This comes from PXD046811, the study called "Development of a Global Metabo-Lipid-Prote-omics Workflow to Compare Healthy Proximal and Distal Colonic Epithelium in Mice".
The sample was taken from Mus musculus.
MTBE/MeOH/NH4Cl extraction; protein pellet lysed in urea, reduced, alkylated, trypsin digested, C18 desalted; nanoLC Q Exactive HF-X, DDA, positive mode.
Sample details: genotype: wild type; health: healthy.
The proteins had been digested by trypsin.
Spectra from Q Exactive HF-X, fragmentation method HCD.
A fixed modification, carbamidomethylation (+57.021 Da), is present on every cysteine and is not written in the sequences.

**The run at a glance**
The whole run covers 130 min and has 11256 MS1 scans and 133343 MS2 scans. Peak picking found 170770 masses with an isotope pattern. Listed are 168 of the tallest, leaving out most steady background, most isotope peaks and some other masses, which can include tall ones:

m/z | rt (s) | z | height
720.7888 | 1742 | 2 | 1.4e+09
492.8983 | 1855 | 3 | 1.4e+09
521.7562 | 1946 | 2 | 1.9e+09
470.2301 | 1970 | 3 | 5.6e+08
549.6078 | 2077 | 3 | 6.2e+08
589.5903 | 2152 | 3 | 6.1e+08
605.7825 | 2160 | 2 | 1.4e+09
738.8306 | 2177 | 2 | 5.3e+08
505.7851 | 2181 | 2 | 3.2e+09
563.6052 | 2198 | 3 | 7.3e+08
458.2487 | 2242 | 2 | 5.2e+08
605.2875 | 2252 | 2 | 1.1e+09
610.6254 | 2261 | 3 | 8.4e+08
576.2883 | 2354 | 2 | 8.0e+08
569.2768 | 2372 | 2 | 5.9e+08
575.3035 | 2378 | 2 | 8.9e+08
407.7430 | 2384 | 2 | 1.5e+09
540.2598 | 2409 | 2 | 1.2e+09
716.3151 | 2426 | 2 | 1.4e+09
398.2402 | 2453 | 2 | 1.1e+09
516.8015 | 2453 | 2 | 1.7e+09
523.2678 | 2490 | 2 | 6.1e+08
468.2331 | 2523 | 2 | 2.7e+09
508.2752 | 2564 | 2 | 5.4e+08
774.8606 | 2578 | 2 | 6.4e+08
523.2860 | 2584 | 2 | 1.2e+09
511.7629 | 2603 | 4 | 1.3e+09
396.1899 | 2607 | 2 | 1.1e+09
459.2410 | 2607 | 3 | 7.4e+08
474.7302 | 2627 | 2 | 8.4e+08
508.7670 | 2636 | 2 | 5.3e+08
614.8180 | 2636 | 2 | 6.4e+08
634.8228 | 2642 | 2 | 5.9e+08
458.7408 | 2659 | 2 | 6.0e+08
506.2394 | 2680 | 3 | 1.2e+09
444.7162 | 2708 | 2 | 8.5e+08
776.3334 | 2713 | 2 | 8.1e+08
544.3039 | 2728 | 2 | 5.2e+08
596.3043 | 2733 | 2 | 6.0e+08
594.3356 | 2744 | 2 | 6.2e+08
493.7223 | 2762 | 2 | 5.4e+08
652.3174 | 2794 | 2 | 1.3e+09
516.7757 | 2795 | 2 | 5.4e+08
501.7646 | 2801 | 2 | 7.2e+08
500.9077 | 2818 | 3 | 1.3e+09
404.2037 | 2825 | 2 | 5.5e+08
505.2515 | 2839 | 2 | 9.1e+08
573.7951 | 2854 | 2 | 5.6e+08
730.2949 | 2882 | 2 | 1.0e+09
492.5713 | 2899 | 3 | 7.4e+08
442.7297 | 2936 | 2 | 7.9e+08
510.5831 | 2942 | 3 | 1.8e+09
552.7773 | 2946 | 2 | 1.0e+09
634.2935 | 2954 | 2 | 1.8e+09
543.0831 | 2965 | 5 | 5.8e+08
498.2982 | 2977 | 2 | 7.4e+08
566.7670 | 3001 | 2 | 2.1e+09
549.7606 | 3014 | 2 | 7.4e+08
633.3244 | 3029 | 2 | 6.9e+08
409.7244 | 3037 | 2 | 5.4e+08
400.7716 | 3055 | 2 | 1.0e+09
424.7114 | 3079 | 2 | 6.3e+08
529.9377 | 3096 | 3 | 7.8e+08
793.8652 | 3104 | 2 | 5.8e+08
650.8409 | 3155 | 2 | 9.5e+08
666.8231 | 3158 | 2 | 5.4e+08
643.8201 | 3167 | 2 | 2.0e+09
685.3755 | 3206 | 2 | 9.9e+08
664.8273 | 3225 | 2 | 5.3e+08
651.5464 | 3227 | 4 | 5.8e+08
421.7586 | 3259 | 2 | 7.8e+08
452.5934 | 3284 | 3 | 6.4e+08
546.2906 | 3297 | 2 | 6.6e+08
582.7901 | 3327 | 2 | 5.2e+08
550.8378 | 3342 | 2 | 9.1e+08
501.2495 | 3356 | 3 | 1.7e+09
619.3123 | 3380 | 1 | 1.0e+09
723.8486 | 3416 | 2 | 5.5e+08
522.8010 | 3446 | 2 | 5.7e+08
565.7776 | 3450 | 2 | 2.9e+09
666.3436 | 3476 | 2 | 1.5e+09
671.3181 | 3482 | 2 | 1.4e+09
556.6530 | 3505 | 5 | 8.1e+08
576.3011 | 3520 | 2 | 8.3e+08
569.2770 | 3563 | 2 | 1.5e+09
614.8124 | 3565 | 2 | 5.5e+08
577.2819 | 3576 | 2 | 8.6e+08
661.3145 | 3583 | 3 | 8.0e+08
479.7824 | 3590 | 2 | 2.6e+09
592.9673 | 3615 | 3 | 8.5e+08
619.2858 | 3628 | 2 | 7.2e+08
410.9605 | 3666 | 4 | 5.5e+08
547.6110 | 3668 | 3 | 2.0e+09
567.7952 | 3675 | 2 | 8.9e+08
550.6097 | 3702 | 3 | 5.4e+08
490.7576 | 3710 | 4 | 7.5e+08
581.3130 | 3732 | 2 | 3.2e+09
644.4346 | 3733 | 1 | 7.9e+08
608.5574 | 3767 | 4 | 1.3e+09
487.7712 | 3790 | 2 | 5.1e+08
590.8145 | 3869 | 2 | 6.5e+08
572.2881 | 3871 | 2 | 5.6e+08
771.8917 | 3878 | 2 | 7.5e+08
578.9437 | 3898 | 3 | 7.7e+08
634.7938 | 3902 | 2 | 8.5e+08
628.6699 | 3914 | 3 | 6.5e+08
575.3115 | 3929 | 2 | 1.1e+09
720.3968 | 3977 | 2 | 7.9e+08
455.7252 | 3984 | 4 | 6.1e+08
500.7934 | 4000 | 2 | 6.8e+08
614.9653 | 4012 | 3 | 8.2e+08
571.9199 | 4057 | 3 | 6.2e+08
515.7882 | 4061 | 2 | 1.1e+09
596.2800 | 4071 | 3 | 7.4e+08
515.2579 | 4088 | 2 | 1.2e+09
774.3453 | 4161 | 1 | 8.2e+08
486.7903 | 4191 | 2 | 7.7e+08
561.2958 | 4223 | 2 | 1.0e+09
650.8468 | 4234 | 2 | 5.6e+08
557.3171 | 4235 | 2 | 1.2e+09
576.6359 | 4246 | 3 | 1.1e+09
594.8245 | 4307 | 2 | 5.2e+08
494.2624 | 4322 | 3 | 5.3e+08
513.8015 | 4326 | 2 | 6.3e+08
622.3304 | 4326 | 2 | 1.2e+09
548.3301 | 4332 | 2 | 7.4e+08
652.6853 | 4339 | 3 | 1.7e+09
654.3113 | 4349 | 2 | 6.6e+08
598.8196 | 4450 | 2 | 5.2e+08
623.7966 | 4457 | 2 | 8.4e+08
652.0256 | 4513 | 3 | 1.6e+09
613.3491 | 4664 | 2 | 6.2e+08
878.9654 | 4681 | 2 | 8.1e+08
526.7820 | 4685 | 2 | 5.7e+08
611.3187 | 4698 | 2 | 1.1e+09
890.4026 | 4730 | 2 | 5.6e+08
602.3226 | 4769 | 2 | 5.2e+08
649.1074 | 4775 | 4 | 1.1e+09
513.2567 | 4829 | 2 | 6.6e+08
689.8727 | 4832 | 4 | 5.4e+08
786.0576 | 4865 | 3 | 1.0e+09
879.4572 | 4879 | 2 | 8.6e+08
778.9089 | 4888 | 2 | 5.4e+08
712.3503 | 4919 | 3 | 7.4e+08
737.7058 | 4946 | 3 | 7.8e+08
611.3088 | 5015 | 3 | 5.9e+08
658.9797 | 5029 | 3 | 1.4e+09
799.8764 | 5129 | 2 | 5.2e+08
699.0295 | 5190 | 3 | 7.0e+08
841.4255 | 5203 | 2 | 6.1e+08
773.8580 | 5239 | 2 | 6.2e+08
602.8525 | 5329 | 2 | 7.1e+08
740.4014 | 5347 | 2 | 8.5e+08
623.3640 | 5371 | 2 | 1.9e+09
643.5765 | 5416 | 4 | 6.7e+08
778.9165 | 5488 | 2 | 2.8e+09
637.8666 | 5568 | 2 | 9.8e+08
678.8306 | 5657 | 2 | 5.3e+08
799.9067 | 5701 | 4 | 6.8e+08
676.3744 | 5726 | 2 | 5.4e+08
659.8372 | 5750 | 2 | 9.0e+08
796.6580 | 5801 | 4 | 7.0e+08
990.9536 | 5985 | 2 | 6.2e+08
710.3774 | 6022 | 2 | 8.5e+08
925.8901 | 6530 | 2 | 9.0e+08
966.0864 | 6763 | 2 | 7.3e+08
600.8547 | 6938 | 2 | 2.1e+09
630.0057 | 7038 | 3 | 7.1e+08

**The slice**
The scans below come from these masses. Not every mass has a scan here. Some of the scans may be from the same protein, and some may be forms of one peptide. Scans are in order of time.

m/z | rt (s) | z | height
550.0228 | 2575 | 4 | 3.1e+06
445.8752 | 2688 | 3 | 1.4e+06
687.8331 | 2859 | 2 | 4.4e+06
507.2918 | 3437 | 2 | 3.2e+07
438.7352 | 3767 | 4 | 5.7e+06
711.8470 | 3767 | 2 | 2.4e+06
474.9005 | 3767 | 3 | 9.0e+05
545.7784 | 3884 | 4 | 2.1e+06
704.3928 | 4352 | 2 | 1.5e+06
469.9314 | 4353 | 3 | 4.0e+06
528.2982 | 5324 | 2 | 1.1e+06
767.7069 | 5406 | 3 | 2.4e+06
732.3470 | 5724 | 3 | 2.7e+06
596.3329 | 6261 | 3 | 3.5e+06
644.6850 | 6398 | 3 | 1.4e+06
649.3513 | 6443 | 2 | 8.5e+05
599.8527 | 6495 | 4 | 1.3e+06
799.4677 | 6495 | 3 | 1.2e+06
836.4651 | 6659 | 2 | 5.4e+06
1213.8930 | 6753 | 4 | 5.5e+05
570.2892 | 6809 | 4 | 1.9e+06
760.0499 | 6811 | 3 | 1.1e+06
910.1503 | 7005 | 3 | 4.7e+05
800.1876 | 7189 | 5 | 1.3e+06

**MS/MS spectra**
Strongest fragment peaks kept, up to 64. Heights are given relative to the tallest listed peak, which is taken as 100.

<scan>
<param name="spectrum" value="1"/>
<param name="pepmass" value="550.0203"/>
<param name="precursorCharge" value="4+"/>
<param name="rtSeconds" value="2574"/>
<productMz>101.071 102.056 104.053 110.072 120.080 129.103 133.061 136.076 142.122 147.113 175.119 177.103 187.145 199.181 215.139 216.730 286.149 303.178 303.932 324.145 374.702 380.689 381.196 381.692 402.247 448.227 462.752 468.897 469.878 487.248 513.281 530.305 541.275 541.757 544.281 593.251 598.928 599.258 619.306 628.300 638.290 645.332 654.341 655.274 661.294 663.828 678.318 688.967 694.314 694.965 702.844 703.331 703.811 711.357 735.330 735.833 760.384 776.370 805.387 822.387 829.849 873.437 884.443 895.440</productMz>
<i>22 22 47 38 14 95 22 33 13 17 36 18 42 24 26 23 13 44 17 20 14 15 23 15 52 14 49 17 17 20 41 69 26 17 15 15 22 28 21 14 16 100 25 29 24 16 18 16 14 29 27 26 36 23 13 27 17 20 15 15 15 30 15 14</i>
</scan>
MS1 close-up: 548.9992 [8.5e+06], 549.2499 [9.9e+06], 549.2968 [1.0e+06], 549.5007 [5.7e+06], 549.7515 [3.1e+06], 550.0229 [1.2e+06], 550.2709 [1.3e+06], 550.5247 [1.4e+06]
Shortlist:
  KAENHELKVEENMDQVQR (confidence 90%)
Explained peaks:
  101.071 imm. Q
  102.056 imm. E
  104.053 imm. M
  110.072 imm. H
  175.119 y1
  286.149 y2-NH3
  303.178 y2
  402.247 y3
  513.281 y4-NH3
  530.305 y4
  628.300 y5-NH3
  645.332 y5
  654.341 b11(2+)
  702.844 b12-NH3(2+)
  711.357 b12(2+)
  776.370 y6
  805.387 b7-NH3

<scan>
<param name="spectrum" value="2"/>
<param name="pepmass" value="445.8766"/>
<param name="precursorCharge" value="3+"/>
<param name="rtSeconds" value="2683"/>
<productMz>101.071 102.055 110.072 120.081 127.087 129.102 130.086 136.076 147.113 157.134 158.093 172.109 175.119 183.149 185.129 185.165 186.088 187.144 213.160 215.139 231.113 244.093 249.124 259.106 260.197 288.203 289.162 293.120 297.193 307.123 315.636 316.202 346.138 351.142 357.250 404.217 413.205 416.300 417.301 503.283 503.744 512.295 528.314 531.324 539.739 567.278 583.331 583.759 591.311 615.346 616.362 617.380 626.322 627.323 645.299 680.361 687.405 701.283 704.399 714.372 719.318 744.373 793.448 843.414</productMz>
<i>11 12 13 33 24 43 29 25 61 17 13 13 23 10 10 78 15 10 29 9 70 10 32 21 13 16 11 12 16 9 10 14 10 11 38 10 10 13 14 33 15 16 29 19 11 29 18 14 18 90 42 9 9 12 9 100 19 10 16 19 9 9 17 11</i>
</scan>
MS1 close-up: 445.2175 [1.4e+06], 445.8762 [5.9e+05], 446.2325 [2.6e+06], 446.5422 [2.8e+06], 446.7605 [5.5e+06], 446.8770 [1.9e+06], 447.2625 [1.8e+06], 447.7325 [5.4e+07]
Shortlist:
  GSLTLYHCDNR (confidence 90%)
Explained peaks:
  110.072 imm. H
  136.076 imm. Y
  158.093 y1-NH3
  175.119 y1
  289.162 y2
  351.142 y5(2+)
  539.739 y8(2+)
  701.283 y5
Likely interfering peptide: QRM[+15.9949]ESALDQLK [z=3] - y1 147.113, y2 260.197, y4 503.283, y5 616.362, y6 687.405, b6 719.318

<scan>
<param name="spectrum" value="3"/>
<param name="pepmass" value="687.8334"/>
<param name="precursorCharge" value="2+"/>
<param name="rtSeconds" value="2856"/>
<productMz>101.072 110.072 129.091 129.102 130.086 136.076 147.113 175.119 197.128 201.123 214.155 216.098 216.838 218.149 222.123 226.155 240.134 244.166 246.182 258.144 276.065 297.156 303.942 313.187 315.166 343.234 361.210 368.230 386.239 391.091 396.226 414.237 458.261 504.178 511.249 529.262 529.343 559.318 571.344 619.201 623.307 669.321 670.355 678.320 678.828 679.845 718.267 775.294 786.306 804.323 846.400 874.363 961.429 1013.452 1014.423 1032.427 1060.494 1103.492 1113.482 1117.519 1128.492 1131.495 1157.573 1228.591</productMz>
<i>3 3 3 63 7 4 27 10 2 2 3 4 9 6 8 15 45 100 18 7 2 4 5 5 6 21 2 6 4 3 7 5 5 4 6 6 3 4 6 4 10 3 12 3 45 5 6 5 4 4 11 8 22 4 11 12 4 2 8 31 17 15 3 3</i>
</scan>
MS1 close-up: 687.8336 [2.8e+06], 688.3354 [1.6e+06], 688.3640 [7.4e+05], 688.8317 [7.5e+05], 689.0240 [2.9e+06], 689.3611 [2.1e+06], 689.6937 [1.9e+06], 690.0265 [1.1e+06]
Shortlist:
  EKGVDCDIDVPK (confidence 99%)
Explained peaks:
  129.102 y1-H2O
  130.086 y1-NH3
  147.113 y1
  197.128 int(VP)
  226.155 y2-H2O
  240.134 b2-H2O
  244.166 y2
  258.144 b2
  276.065 int(DC)
  297.156 b3-H2O
  315.166 b3
  343.234 y3
  386.239 a4
  391.091 int(DCD)
  396.226 b4-H2O
  414.237 b4
  458.261 y4
  504.178 int(DCDI)
  511.249 b5-H2O
  529.262 b5
  571.344 y5
  623.307 y11(2+)
  678.828 prec-H2O(2+)
  786.306 b7-H2O
  804.323 b7
  846.400 y7
  961.429 y8
  1014.423 b9-H2O
  1032.427 b9
  1060.494 y9
  1113.482 b10-H2O
  1117.519 y10
  1131.495 b10
  1228.591 y11-NH3

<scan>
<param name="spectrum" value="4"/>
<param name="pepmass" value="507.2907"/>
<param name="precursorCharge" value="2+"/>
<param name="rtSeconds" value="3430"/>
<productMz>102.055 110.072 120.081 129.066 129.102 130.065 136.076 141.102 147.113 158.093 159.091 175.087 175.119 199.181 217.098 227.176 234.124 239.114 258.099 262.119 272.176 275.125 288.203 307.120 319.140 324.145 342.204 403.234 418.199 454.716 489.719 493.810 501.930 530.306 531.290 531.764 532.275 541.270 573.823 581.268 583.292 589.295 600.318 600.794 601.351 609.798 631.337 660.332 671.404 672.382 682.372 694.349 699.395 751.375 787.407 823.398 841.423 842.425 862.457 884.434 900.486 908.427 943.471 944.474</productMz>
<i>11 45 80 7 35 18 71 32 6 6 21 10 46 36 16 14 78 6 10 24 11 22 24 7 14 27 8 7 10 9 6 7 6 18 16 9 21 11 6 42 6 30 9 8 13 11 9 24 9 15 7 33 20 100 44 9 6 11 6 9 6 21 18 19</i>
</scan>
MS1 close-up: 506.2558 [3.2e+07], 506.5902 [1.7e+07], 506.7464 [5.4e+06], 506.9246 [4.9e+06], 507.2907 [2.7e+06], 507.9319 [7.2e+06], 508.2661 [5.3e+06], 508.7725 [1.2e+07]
Shortlist:
  LLDAAGANLR (confidence 99%)
Explained peaks:
  158.093 y1-NH3
  175.119 y1
  199.181 a2
  227.176 b2
  288.203 y2
  342.204 b3
  530.306 y5
  672.382 y7
  787.407 y8
  900.486 y9
Likely interfering peptide: QFRPAVYAGEVER [z=3] - y3 403.234, y4 532.275, y5 589.295, y6 660.332, b6 699.395, y7 823.398, b7 862.457

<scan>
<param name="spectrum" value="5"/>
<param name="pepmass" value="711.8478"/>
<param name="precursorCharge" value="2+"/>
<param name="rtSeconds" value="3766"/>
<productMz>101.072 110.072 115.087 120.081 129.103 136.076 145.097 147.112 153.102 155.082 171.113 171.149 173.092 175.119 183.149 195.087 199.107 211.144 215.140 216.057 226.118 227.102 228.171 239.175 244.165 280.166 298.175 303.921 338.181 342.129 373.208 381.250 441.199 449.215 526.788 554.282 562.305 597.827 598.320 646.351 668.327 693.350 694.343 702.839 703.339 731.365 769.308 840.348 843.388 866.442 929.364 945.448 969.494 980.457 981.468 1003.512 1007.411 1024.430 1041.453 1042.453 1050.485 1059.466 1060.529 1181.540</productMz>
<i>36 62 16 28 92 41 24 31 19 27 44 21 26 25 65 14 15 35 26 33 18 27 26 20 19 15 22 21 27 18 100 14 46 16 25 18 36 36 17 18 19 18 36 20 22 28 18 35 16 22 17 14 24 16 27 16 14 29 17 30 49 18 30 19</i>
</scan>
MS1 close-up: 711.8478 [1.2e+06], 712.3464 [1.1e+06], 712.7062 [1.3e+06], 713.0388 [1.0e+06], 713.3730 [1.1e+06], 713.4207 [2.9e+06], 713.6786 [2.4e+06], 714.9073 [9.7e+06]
Shortlist:
  HGEWCVAPIPEK (confidence 90%)
Explained peaks:
  110.072 imm. H
  129.103 y1-H2O
  147.112 y1
  195.087 b2
  373.208 y3
  702.839 prec-H2O(2+)
  703.339 prec-NH3(2+)
  769.308 b6
  840.348 b7
  1050.485 b9

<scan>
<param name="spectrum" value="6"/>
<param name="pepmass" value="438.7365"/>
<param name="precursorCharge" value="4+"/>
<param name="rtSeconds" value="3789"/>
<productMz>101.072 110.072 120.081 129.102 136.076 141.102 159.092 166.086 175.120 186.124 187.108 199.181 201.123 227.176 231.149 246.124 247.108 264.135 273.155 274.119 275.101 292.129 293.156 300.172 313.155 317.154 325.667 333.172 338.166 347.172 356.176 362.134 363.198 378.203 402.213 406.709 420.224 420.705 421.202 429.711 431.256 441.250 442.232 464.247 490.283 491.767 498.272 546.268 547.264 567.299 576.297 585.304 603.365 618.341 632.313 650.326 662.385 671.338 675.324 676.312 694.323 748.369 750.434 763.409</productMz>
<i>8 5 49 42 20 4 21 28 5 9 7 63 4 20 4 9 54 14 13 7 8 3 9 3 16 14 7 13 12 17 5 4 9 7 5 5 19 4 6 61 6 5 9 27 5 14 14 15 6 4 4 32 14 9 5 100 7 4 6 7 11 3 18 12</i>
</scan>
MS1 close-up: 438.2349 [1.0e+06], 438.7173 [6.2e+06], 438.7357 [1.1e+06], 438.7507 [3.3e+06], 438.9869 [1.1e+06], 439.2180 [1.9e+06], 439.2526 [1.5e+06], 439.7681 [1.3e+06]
Shortlist:
  KDLEQGVVGAHGLLCR (confidence 90%)
Explained peaks:
  101.072 imm. Q
  110.072 imm. H
  175.120 y1
  378.203 y6(2+)
  442.232 y8(2+)
  491.767 y9(2+)
  618.341 y5
  671.338 b6
Likely interfering peptide: LLWTTSR [z=2] - b2 227.176, y3 363.198, y4 464.247, y5 650.326, y6 763.409

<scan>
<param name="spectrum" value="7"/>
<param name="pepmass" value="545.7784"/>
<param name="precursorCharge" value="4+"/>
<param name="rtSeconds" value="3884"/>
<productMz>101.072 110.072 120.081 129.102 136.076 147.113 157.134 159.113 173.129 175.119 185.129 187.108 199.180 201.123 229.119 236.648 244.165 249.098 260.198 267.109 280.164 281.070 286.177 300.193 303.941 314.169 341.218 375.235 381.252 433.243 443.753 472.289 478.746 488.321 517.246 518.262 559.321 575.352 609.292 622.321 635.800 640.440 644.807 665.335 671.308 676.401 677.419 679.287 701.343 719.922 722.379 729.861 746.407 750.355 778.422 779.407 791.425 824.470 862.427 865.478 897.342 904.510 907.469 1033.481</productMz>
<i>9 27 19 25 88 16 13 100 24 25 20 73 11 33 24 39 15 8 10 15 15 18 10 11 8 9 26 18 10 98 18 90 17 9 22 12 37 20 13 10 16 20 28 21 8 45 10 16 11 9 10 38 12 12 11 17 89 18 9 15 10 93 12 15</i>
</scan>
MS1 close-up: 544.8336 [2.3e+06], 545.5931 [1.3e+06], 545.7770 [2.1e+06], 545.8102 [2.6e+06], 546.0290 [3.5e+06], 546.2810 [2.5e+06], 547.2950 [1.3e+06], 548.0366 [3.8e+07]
Shortlist:
  TVEHGFPHQPSALGYSPSLR (confidence 99%)
Explained peaks:
  101.072 imm. Q
  110.072 imm. H
  120.081 imm. F
  136.076 imm. Y
  173.129 a2
  175.119 y1
  201.123 b2
  236.648 y4(2+)
  280.164 y5(2+)
  375.235 y3
  472.289 y4
  517.246 b9(2+)
  559.321 y5
  609.292 b11(2+)
  635.800 b12-H2O(2+)
  644.807 b12(2+)
  701.343 b13(2+)
  722.379 y6
  729.861 b14(2+)
  750.355 b7-H2O
  779.407 y7
  1033.481 b9
Likely interfering peptide: LAELFTNQR [z=2] - b2 185.129, b3 314.169, y5 665.335, y6 778.422, y7 907.469

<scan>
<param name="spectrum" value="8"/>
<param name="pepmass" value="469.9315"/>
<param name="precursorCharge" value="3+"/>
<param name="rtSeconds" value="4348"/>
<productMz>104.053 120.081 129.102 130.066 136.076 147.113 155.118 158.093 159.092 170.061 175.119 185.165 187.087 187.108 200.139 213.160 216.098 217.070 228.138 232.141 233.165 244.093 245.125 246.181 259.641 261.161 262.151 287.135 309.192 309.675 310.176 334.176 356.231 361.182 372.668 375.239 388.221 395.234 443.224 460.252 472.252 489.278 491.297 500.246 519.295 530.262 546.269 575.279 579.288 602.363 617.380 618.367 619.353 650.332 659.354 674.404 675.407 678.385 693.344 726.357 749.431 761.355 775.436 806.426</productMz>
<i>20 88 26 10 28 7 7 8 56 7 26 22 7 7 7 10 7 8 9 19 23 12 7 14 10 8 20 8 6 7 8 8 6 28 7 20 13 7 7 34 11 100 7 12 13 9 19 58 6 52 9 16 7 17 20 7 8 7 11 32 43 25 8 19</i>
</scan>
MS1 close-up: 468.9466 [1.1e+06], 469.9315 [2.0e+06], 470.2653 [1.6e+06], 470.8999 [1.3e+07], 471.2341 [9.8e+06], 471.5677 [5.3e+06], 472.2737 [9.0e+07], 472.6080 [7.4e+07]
Shortlist:
  MKNTAIFINISR (confidence 99%)
Explained peaks:
  104.053 imm. M
  120.081 imm. F
  158.093 y1-NH3
  175.119 y1
  216.098 int(NT)
  233.165 int(IF-CO)
  245.125 y2-NH3
  261.161 int(IF)
  262.151 y2
  287.135 int(NTA)
  375.239 y3
  472.252 y4-NH3
  489.278 y4
  546.269 b5
  602.363 y5
  659.354 b6
  749.431 y6
  806.426 b7
Likely interfering peptide: GKGIYMWDVEGR [z=3] - y2 232.141, b4 356.231, y3 361.182, y4 460.252, b5 519.295, y5 575.279, b6 650.332, y6 761.355

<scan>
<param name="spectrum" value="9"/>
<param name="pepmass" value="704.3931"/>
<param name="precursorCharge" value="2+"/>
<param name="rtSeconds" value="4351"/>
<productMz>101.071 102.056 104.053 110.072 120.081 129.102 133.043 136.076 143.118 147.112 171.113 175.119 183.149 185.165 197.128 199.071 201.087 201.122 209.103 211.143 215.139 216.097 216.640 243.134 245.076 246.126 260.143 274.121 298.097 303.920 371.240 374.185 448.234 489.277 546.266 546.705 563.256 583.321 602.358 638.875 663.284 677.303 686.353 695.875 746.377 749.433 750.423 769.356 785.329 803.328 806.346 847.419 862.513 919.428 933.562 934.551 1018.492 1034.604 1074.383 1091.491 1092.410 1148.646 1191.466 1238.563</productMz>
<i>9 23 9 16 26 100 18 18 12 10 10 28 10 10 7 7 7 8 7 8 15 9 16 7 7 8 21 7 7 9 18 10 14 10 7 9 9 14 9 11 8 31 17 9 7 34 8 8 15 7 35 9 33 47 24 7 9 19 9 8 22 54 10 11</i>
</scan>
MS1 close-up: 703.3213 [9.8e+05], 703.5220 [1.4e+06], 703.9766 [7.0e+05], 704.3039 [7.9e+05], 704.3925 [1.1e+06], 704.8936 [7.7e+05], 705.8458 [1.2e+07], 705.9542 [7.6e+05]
Same neutral mass as scan 8, in a different charge state and at about the same time. The peaks in common include that scan's b5, y1, y4, y5 and y6.
Shortlist:
  MKNTAIFINISR (confidence 99%)
Explained peaks:
  104.053 imm. M
  120.081 imm. F
  175.119 y1
  260.143 b2
  374.185 b3
  489.277 y4
  546.266 b5
  602.358 y5
  638.875 y11(2+)
  695.875 prec-NH3(2+)
  749.433 y6
  862.513 y7
  933.562 y8
  1034.604 y9
  1148.646 y10

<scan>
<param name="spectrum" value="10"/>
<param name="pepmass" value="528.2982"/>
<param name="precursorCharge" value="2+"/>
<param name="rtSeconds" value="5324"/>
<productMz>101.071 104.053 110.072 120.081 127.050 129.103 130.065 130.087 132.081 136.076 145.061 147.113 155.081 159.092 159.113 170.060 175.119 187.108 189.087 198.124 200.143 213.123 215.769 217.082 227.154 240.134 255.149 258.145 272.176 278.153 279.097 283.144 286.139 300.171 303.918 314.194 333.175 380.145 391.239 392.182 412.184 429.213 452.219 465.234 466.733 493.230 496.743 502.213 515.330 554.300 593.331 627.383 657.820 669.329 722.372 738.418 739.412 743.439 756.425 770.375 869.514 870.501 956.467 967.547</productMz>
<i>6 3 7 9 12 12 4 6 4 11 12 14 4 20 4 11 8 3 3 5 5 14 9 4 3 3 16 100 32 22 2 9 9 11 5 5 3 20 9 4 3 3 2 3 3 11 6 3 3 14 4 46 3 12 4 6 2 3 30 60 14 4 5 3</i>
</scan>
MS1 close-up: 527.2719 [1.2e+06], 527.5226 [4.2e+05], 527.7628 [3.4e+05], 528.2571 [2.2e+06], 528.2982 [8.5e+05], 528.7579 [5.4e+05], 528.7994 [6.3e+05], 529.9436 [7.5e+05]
Shortlist:
  WLEPLLER (confidence 99%)
Explained peaks:
  159.092 imm. W
  175.119 y1
  272.176 a2
  300.171 b2
  314.194 y5(2+)
  429.213 b3
  627.383 y5
  738.418 y6-H2O
  756.425 y6
  869.514 y7

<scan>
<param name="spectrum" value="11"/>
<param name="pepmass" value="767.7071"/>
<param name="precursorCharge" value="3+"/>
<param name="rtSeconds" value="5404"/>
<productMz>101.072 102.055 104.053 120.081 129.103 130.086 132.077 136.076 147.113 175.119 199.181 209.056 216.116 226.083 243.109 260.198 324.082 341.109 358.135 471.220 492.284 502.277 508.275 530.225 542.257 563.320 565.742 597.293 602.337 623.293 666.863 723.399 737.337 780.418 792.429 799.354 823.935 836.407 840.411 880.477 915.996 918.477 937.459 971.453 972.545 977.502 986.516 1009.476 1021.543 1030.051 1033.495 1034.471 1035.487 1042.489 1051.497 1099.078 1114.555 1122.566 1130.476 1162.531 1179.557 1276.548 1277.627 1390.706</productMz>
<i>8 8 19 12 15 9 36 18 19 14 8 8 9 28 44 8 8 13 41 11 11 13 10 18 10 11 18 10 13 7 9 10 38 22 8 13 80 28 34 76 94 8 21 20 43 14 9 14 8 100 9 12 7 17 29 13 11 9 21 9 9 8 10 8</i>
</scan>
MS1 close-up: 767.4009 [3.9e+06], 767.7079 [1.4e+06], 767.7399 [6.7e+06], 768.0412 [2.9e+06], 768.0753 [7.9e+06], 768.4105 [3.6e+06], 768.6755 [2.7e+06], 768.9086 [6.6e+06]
Shortlist:
  KSYIATQGCLQNTVNDFWR (confidence 99%)
Explained peaks:
  101.072 imm. Q
  120.081 imm. F
  136.076 imm. Y
  175.119 y1
  492.284 b4
  508.275 y3
  563.320 b5
  623.293 y4
  737.337 y5
  792.429 b7
  836.407 y6
  937.459 y7
  1009.476 b9
  1033.495 y8-H2O
  1034.471 y8-NH3
  1051.497 y8
  1122.566 b10
  1162.531 y9-NH3
  1179.557 y9
Likely interfering peptide: ASSHSTDLMEAMAMGSVEASYK [z=3] - y1 147.113, y5 597.293, b8 799.354, y8 840.411, y9 971.453, y10 1042.489, b11 1130.476

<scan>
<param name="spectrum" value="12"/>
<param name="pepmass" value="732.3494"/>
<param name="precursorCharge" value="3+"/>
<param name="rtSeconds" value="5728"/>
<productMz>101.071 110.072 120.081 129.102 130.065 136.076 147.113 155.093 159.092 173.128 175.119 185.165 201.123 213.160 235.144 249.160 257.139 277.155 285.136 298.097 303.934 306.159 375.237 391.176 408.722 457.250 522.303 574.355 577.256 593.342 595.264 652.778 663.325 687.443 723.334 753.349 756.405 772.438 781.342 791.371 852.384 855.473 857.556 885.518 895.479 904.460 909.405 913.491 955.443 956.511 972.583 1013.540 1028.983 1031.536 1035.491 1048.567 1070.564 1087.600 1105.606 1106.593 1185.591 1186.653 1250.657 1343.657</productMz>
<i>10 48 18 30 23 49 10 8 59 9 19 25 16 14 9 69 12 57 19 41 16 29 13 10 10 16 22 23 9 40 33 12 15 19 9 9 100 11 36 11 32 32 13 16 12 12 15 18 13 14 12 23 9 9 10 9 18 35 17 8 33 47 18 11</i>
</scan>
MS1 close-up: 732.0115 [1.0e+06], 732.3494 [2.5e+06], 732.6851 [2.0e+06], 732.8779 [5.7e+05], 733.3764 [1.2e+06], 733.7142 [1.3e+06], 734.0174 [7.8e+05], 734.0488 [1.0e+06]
Shortlist:
  HCPSLWAGTN[+0.9840]GGTVYAFSLR (confidence 99%)
Explained peaks:
  110.072 imm. H
  120.081 imm. F
  136.076 imm. Y
  159.092 imm. W
  173.128 int(SL-CO)
  175.119 y1
  201.123 int(SL)
  298.097 b2
  375.237 y3
  391.176 b6(2+)
  522.303 y4
  577.256 b5-H2O
  593.342 y5
  595.264 b5
  663.325 y13-H2O(2+)
  753.349 a6
  756.405 y6
  781.342 b6
  852.384 b7
  855.473 y7
  909.405 b8
  956.511 y8
  1013.540 y9
  1070.564 y10
  1185.591 y11
  1343.657 y13

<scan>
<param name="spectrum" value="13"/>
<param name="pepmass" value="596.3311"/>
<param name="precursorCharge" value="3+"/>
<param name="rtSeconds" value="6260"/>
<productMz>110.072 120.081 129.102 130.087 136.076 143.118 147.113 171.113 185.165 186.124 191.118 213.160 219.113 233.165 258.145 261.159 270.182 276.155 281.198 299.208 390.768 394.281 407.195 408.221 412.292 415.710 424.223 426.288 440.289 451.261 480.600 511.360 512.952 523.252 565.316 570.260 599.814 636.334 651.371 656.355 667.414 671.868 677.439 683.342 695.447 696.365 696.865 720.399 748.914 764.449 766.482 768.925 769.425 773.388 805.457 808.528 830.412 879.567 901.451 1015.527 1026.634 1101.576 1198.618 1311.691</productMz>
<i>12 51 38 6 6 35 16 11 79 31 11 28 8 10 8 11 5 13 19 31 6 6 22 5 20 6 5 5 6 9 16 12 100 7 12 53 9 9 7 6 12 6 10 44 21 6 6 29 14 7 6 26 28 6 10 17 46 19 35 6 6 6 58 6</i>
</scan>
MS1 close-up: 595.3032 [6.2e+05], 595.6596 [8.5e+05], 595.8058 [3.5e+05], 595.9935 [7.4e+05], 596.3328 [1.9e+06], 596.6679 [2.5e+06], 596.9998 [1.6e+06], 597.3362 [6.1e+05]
Shortlist:
  AFVAGVLLGKGCKYFR via the M+1 peak (confidence 20%)
  IVISNNRPKQTVCEK via the M+1 peak (confidence 5%)
  other (confidence 75%)
Explained peaks for the leading candidate:
  120.081 imm. F
  136.076 imm. Y
  191.118 a2
  219.113 b2
  407.195 y6-NH3(2+)
  415.710 y6(2+)
  651.371 b13(2+)
  773.388 y5
  830.412 y6
  1015.527 y8

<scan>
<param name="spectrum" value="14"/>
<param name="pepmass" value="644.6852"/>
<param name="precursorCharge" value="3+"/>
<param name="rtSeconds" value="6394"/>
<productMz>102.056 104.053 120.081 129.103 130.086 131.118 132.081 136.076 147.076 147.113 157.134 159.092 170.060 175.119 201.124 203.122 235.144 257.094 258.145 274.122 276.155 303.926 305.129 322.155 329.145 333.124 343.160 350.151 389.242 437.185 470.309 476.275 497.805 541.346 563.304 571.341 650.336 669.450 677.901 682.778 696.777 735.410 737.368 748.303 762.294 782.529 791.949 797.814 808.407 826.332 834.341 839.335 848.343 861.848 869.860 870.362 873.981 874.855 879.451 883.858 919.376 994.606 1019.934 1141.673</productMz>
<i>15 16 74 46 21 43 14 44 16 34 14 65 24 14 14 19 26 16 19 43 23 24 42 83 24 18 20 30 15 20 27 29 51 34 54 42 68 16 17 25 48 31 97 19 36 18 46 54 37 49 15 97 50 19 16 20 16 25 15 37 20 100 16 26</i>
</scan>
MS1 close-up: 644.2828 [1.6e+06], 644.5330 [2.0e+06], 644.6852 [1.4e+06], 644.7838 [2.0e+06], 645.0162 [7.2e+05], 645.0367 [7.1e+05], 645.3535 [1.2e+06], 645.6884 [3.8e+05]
Shortlist:
  WYLDNVFPDLKAPVVR (confidence 99%)
Explained peaks:
  120.081 imm. F
  136.076 imm. Y
  159.092 imm. W
  175.119 y1
  322.155 a2
  329.145 int(DNV)
  343.160 int(LDN)
  350.151 b2
  470.309 y4
  497.805 y9(2+)
  541.346 y5
  571.341 y10(2+)
  677.901 y12(2+)
  735.410 y13(2+)
  782.529 y7
  791.949 y14(2+)
  994.606 y9
  1141.673 y10

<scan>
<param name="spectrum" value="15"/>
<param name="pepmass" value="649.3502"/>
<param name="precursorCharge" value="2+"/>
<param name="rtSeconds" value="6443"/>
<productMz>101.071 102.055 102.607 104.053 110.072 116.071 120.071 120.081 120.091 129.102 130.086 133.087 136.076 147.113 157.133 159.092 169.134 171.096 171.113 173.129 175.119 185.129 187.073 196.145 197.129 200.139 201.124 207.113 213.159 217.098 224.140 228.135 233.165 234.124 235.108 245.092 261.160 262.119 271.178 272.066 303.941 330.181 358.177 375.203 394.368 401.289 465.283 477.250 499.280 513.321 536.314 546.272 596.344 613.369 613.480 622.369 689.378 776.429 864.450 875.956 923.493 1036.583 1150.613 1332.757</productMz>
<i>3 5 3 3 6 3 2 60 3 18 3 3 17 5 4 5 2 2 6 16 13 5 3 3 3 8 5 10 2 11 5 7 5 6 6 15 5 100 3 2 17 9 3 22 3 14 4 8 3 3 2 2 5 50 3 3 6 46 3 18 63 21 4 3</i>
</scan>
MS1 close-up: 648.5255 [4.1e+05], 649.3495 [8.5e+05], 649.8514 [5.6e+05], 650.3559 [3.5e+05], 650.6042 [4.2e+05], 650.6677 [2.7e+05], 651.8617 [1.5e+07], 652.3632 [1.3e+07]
Shortlist:
  FNIFYPDLIR (confidence 99%)
Explained peaks:
  120.081 imm. F
  136.076 imm. Y
  175.119 y1
  200.139 int(NI-CO)
  228.135 int(NI)
  233.165 int(IF-CO)
  234.124 a2
  245.092 b2-NH3
  261.160 int(IF)
  262.119 b2
  271.178 y2-NH3
  358.177 b3-NH3
  375.203 b3
  401.289 y3
  596.344 y5-NH3
  613.369 y5
  776.429 y6
  923.493 y7
  1036.583 y8
  1150.613 y9

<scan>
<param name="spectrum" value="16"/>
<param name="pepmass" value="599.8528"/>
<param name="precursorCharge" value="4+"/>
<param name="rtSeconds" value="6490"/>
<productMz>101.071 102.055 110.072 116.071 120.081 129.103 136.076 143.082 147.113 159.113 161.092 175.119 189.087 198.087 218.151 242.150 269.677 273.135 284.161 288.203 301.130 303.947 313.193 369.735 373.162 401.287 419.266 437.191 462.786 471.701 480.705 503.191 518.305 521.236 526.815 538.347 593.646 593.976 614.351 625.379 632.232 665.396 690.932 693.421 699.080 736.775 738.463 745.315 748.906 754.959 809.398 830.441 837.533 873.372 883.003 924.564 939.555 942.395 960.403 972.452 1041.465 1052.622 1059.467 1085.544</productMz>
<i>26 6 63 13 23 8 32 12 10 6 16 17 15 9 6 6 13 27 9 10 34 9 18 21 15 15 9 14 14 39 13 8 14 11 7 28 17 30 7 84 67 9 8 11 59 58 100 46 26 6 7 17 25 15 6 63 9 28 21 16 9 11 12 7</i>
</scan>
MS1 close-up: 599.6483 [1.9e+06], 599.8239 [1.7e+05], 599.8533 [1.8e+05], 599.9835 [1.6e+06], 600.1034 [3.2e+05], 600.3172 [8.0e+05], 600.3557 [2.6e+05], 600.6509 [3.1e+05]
Shortlist:
  STITSREIQTAVRLLLPGELAK (confidence 90%)
Explained peaks:
  101.071 imm. Q
  102.055 imm. E
  129.103 y1-H2O
  147.113 y1
  161.092 a2
  189.087 b2
  218.151 y2
  284.161 b3-H2O
  614.351 y6
  665.396 y18(3+)
  690.932 y13(2+)
  699.080 y19(3+)
  736.775 y20(3+)
  754.959 y14(2+)
Likely interfering peptide: HYSDELQSVISHLLR [z=3] - y1 175.119, y2 288.203, b2 301.130, y3 401.287, b4 503.191, y4 538.347, y5 625.379, b5 632.232, y6 738.463, b6 745.315, y7 837.533, b7 873.372, y8 924.564, b8 960.403, y9 1052.622

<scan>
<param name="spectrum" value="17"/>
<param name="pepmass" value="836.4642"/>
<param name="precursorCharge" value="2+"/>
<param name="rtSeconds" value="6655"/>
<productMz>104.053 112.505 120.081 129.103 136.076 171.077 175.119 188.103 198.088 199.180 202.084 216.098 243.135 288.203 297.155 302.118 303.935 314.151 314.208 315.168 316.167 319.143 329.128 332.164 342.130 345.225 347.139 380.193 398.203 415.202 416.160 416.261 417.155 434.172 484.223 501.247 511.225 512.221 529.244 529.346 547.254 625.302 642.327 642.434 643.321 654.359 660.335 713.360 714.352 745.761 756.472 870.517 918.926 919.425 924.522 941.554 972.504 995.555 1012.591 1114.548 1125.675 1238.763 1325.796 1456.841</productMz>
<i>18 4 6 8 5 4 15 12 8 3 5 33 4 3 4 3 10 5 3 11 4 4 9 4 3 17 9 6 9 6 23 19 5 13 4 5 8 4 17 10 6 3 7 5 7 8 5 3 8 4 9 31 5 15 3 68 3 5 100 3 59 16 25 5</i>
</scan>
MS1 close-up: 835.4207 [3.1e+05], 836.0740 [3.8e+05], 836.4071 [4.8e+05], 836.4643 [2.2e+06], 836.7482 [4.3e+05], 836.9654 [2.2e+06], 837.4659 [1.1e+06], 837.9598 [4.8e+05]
Shortlist:
  NTMSLLAANNLLAGLR (confidence 99%)
Explained peaks:
  104.053 imm. M
  175.119 y1
  188.103 a2
  198.088 b2-H2O
  216.098 b2
  288.203 y2
  314.151 int(MSL-H2O)
  314.208 int(SLL)
  319.143 a3
  329.128 b3-H2O
  332.164 int(MSL)
  345.225 y3
  347.139 b3
  416.160 b4-H2O
  416.261 y4
  434.172 b4
  529.244 b5-H2O
  529.346 y5
  547.254 b5
  642.327 b6-H2O
  642.434 y6
  660.335 b6
  713.360 b7-H2O
  714.352 b7-NH3
  756.472 y7
  870.517 y8
  924.522 y9-NH3
  941.554 y9
  995.555 y10-NH3
  1012.591 y10
  1125.675 y11
  1238.763 y12
  1325.796 y13
  1456.841 y14

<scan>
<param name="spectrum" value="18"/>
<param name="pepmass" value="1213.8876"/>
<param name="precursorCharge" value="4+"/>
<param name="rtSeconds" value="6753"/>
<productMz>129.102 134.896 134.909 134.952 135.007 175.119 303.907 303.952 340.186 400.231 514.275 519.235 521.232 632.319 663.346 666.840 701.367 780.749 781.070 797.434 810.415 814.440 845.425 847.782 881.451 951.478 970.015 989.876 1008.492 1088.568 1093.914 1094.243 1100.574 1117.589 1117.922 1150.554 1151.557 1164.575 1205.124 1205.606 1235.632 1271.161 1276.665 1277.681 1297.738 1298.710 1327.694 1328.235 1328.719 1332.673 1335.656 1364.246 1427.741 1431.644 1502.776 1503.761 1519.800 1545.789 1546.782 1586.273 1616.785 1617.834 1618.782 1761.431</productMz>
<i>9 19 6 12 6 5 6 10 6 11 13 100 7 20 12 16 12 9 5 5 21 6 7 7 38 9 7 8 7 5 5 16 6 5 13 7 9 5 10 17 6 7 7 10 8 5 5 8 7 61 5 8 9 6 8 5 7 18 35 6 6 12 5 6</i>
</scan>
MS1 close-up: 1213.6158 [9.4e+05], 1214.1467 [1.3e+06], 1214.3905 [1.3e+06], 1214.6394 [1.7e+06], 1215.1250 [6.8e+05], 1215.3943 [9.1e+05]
Shortlist: none found

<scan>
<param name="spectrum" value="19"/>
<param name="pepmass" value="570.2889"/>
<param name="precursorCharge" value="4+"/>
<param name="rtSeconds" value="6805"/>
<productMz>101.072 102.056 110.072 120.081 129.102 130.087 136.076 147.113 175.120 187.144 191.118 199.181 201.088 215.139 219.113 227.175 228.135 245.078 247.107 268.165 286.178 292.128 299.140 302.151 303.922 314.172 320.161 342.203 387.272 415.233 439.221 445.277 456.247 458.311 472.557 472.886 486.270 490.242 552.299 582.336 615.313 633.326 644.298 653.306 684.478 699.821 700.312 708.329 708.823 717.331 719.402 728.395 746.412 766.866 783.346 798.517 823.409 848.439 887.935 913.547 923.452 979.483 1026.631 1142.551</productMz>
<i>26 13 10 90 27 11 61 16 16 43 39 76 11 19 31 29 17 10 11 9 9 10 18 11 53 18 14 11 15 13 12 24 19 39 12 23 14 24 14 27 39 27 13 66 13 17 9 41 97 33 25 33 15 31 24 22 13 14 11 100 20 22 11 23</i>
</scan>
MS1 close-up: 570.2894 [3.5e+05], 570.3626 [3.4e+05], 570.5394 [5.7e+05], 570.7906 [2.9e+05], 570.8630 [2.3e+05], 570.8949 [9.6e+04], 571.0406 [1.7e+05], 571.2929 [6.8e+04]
Shortlist:
  FATLAELVQYYMEHHGQLK (confidence 99%)
Explained peaks:
  101.072 imm. Q
  102.056 imm. E
  110.072 imm. H
  120.081 imm. F
  129.102 y1-H2O
  130.087 y1-NH3
  136.076 imm. Y
  147.113 y1
  187.144 int(TL-CO)
  191.118 a2
  201.088 int(AE)
  215.139 int(TL)
  219.113 b2
  228.135 int(VQ)
  268.165 int(ATL-H2O)
  286.178 int(ATL)
  292.128 int(QY)
  302.151 b3-H2O
  314.172 int(LAE)
  320.161 b3
  415.233 b4-H2O
  445.277 y4
  486.270 b5-H2O
  490.242 y8(2+)
  582.336 y5
  615.313 b6-H2O
  633.326 b6
  644.298 y10-H2O(2+)
  653.306 y10(2+)
  708.329 y11-H2O(2+)
  708.823 y11-NH3(2+)
  717.331 y11(2+)
  719.402 y6
  728.395 b7-H2O
  746.412 b7
  766.866 y12(2+)
  823.409 y13(2+)
  848.439 y7
  887.935 y14(2+)
  923.452 y15(2+)
  979.483 y8
  1142.551 y9
Likely interfering peptide: LLDNLLALVR [z=2] - y1 175.120, b2 227.175, b3 342.203, y3 387.272, b4 456.247, y4 458.311, y6 684.478, y7 798.517, y8 913.547, y9 1026.631

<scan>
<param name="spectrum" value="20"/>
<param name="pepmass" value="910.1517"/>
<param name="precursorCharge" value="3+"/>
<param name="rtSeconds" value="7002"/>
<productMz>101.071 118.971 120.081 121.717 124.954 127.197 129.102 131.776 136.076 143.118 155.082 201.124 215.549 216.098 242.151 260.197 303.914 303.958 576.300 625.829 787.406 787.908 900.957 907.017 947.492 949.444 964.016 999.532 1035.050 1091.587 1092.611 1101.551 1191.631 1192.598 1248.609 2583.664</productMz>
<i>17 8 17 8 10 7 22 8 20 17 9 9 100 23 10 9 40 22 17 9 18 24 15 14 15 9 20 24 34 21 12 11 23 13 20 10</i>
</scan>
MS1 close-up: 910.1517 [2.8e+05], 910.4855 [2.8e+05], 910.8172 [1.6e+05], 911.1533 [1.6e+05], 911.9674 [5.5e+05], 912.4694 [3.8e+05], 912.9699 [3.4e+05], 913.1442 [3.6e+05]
Shortlist:
  NTMSLLAANN[+0.9840]LLAGLRGEAMPSELKL (confidence 25%)
  NTMSLLAAN[+0.9840]NLLAGLRGEAMPSELKL (confidence 25%)
  other (confidence 50%)
Explained peaks for the leading candidate:
  216.098 b2
  242.151 int(LAG)
  260.197 y2
  947.492 b19-H2O(2+)
  964.016 y18(2+)
  999.532 y19(2+)
  1035.050 y20(2+)
  1091.587 y21(2+)

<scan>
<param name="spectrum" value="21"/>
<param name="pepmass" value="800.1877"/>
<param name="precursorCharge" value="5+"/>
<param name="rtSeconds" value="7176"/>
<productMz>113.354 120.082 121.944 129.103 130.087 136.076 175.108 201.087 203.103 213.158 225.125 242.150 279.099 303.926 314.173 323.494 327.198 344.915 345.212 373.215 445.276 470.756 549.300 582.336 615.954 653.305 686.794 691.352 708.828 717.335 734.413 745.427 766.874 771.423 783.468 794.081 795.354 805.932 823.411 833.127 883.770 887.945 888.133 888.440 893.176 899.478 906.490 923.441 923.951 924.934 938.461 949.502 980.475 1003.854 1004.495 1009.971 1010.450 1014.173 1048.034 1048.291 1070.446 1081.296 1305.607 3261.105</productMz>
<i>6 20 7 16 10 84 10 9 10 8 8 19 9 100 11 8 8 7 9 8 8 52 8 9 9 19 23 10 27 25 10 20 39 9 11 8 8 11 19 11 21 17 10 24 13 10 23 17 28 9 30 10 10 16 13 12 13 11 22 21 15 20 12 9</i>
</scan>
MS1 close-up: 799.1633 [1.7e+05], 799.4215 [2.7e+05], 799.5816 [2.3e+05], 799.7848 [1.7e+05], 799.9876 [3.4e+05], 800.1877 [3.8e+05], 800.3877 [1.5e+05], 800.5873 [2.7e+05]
Shortlist:
  IQNTGDYYDLYGGEKFATLAELVQYYMEHHGQLK via the M+2 peak (confidence 90%)
Explained peaks:
  120.082 imm. F
  129.103 y1-H2O
  130.087 y1-NH3
  136.076 imm. Y
  225.125 b2-NH3
  242.150 b2
  314.173 int(LAE)
  445.276 y4
  582.336 y5
  653.305 y10(2+)
  708.828 y11-NH3(2+)
  717.335 y11(2+)
  766.874 y12(2+)
  823.411 y13(2+)
  883.770 y23(3+)
  887.945 y14(2+)
  888.440 y14(2+) 13C
  923.441 y15(2+)
  1009.971 b18-H2O(2+)
  1010.450 b18-NH3(2+)
  1014.173 y26(3+)
  1070.446 b9
  1305.607 y10

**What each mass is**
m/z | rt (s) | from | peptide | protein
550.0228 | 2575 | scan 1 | KAENHELKVEENMDQVQR | Galnt5
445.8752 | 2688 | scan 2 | GSLTLYHCDNR | Galnt5
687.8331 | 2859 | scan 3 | EKGVDCDIDVPK | Ptpn11
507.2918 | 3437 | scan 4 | LLDAAGANLR | Grhpr
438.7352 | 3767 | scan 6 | KDLEQGVVGAHGLLCR | Grhpr
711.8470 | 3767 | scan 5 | HGEWCVAPIPEK | Galnt5
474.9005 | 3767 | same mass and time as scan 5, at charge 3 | HGEWCVAPIPEK | Galnt5
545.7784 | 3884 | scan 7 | TVEHGFPHQPSALGYSPSLR | Llgl2
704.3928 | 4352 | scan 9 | MKNTAIFINISR | Grhpr
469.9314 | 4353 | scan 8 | MKNTAIFINISR | Grhpr
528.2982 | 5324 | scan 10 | WLEPLLER | Galnt5 (or a close relative)
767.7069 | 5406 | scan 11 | KSYIATQGCLQNTVNDFWR | Ptpn11
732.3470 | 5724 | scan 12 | HCPSLWAGTN[+0.9840]GGTVYAFSLR | Llgl2
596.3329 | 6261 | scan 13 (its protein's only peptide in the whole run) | AFVAGVLLGKGCKYFR via the M+1 peak (only a guess) | Taf1a, if the peptide is right (rests on one peptide)
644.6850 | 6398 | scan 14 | WYLDNVFPDLKAPVVR | Galnt5
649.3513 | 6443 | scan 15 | FNIFYPDLIR | Cactin
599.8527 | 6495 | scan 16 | STITSREIQTAVRLLLPGELAK | H2bc4 (or a close relative)
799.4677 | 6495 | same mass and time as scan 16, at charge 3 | STITSREIQTAVRLLLPGELAK | H2bc4 (or a close relative)
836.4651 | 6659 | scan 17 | NTMSLLAANNLLAGLR | Grhpr
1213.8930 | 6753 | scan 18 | unlabelled | -
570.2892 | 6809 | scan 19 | FATLAELVQYYMEHHGQLK | Ptpn11
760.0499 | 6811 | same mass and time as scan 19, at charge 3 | FATLAELVQYYMEHHGQLK | Ptpn11
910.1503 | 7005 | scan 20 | NTMSLLAANN[+0.9840]LLAGLRGEAMPSELKL (only a guess) | Grhpr, if the peptide is right
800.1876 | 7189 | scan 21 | IQNTGDYYDLYGGEKFATLAELVQYYMEHHGQLK via the M+2 peak | Ptpn11

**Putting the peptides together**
- Scans 1, 2, 5, 10 and 14: 5 peptides of Polypeptide N-acetylgalactosaminyltransferase 5 (Galnt5, Q8C102). These scans cover residues 89-106, 587-594, 784-799 and 844-866 of its 930 residues. 1 of the peptides could also come from a close relative.
- Scans 3, 11, 19 and 21: 4 peptides of Tyrosine-protein phosphatase non-receptor type 11 (Ptpn11, P35235). These scans cover residues 56-89, 325-343 and 481-492 of its 593 residues.
- Scans 4, 6, 8, 9 and 17: 4 peptides of Glyoxylate reductase/hydroxypyruvate reductase (Grhpr, Q91Z53). These scans cover residues 43-58, 67-76, 234-245 and 303-318 of its 328 residues. Scan 20 may belong here too.
- Scans 7 and 12: 2 peptides of LLGL scribble cell polarity complex component 2 (Llgl2, Q3TJ91). These scans cover residues 26-45 and 731-750 of its 1027 residues.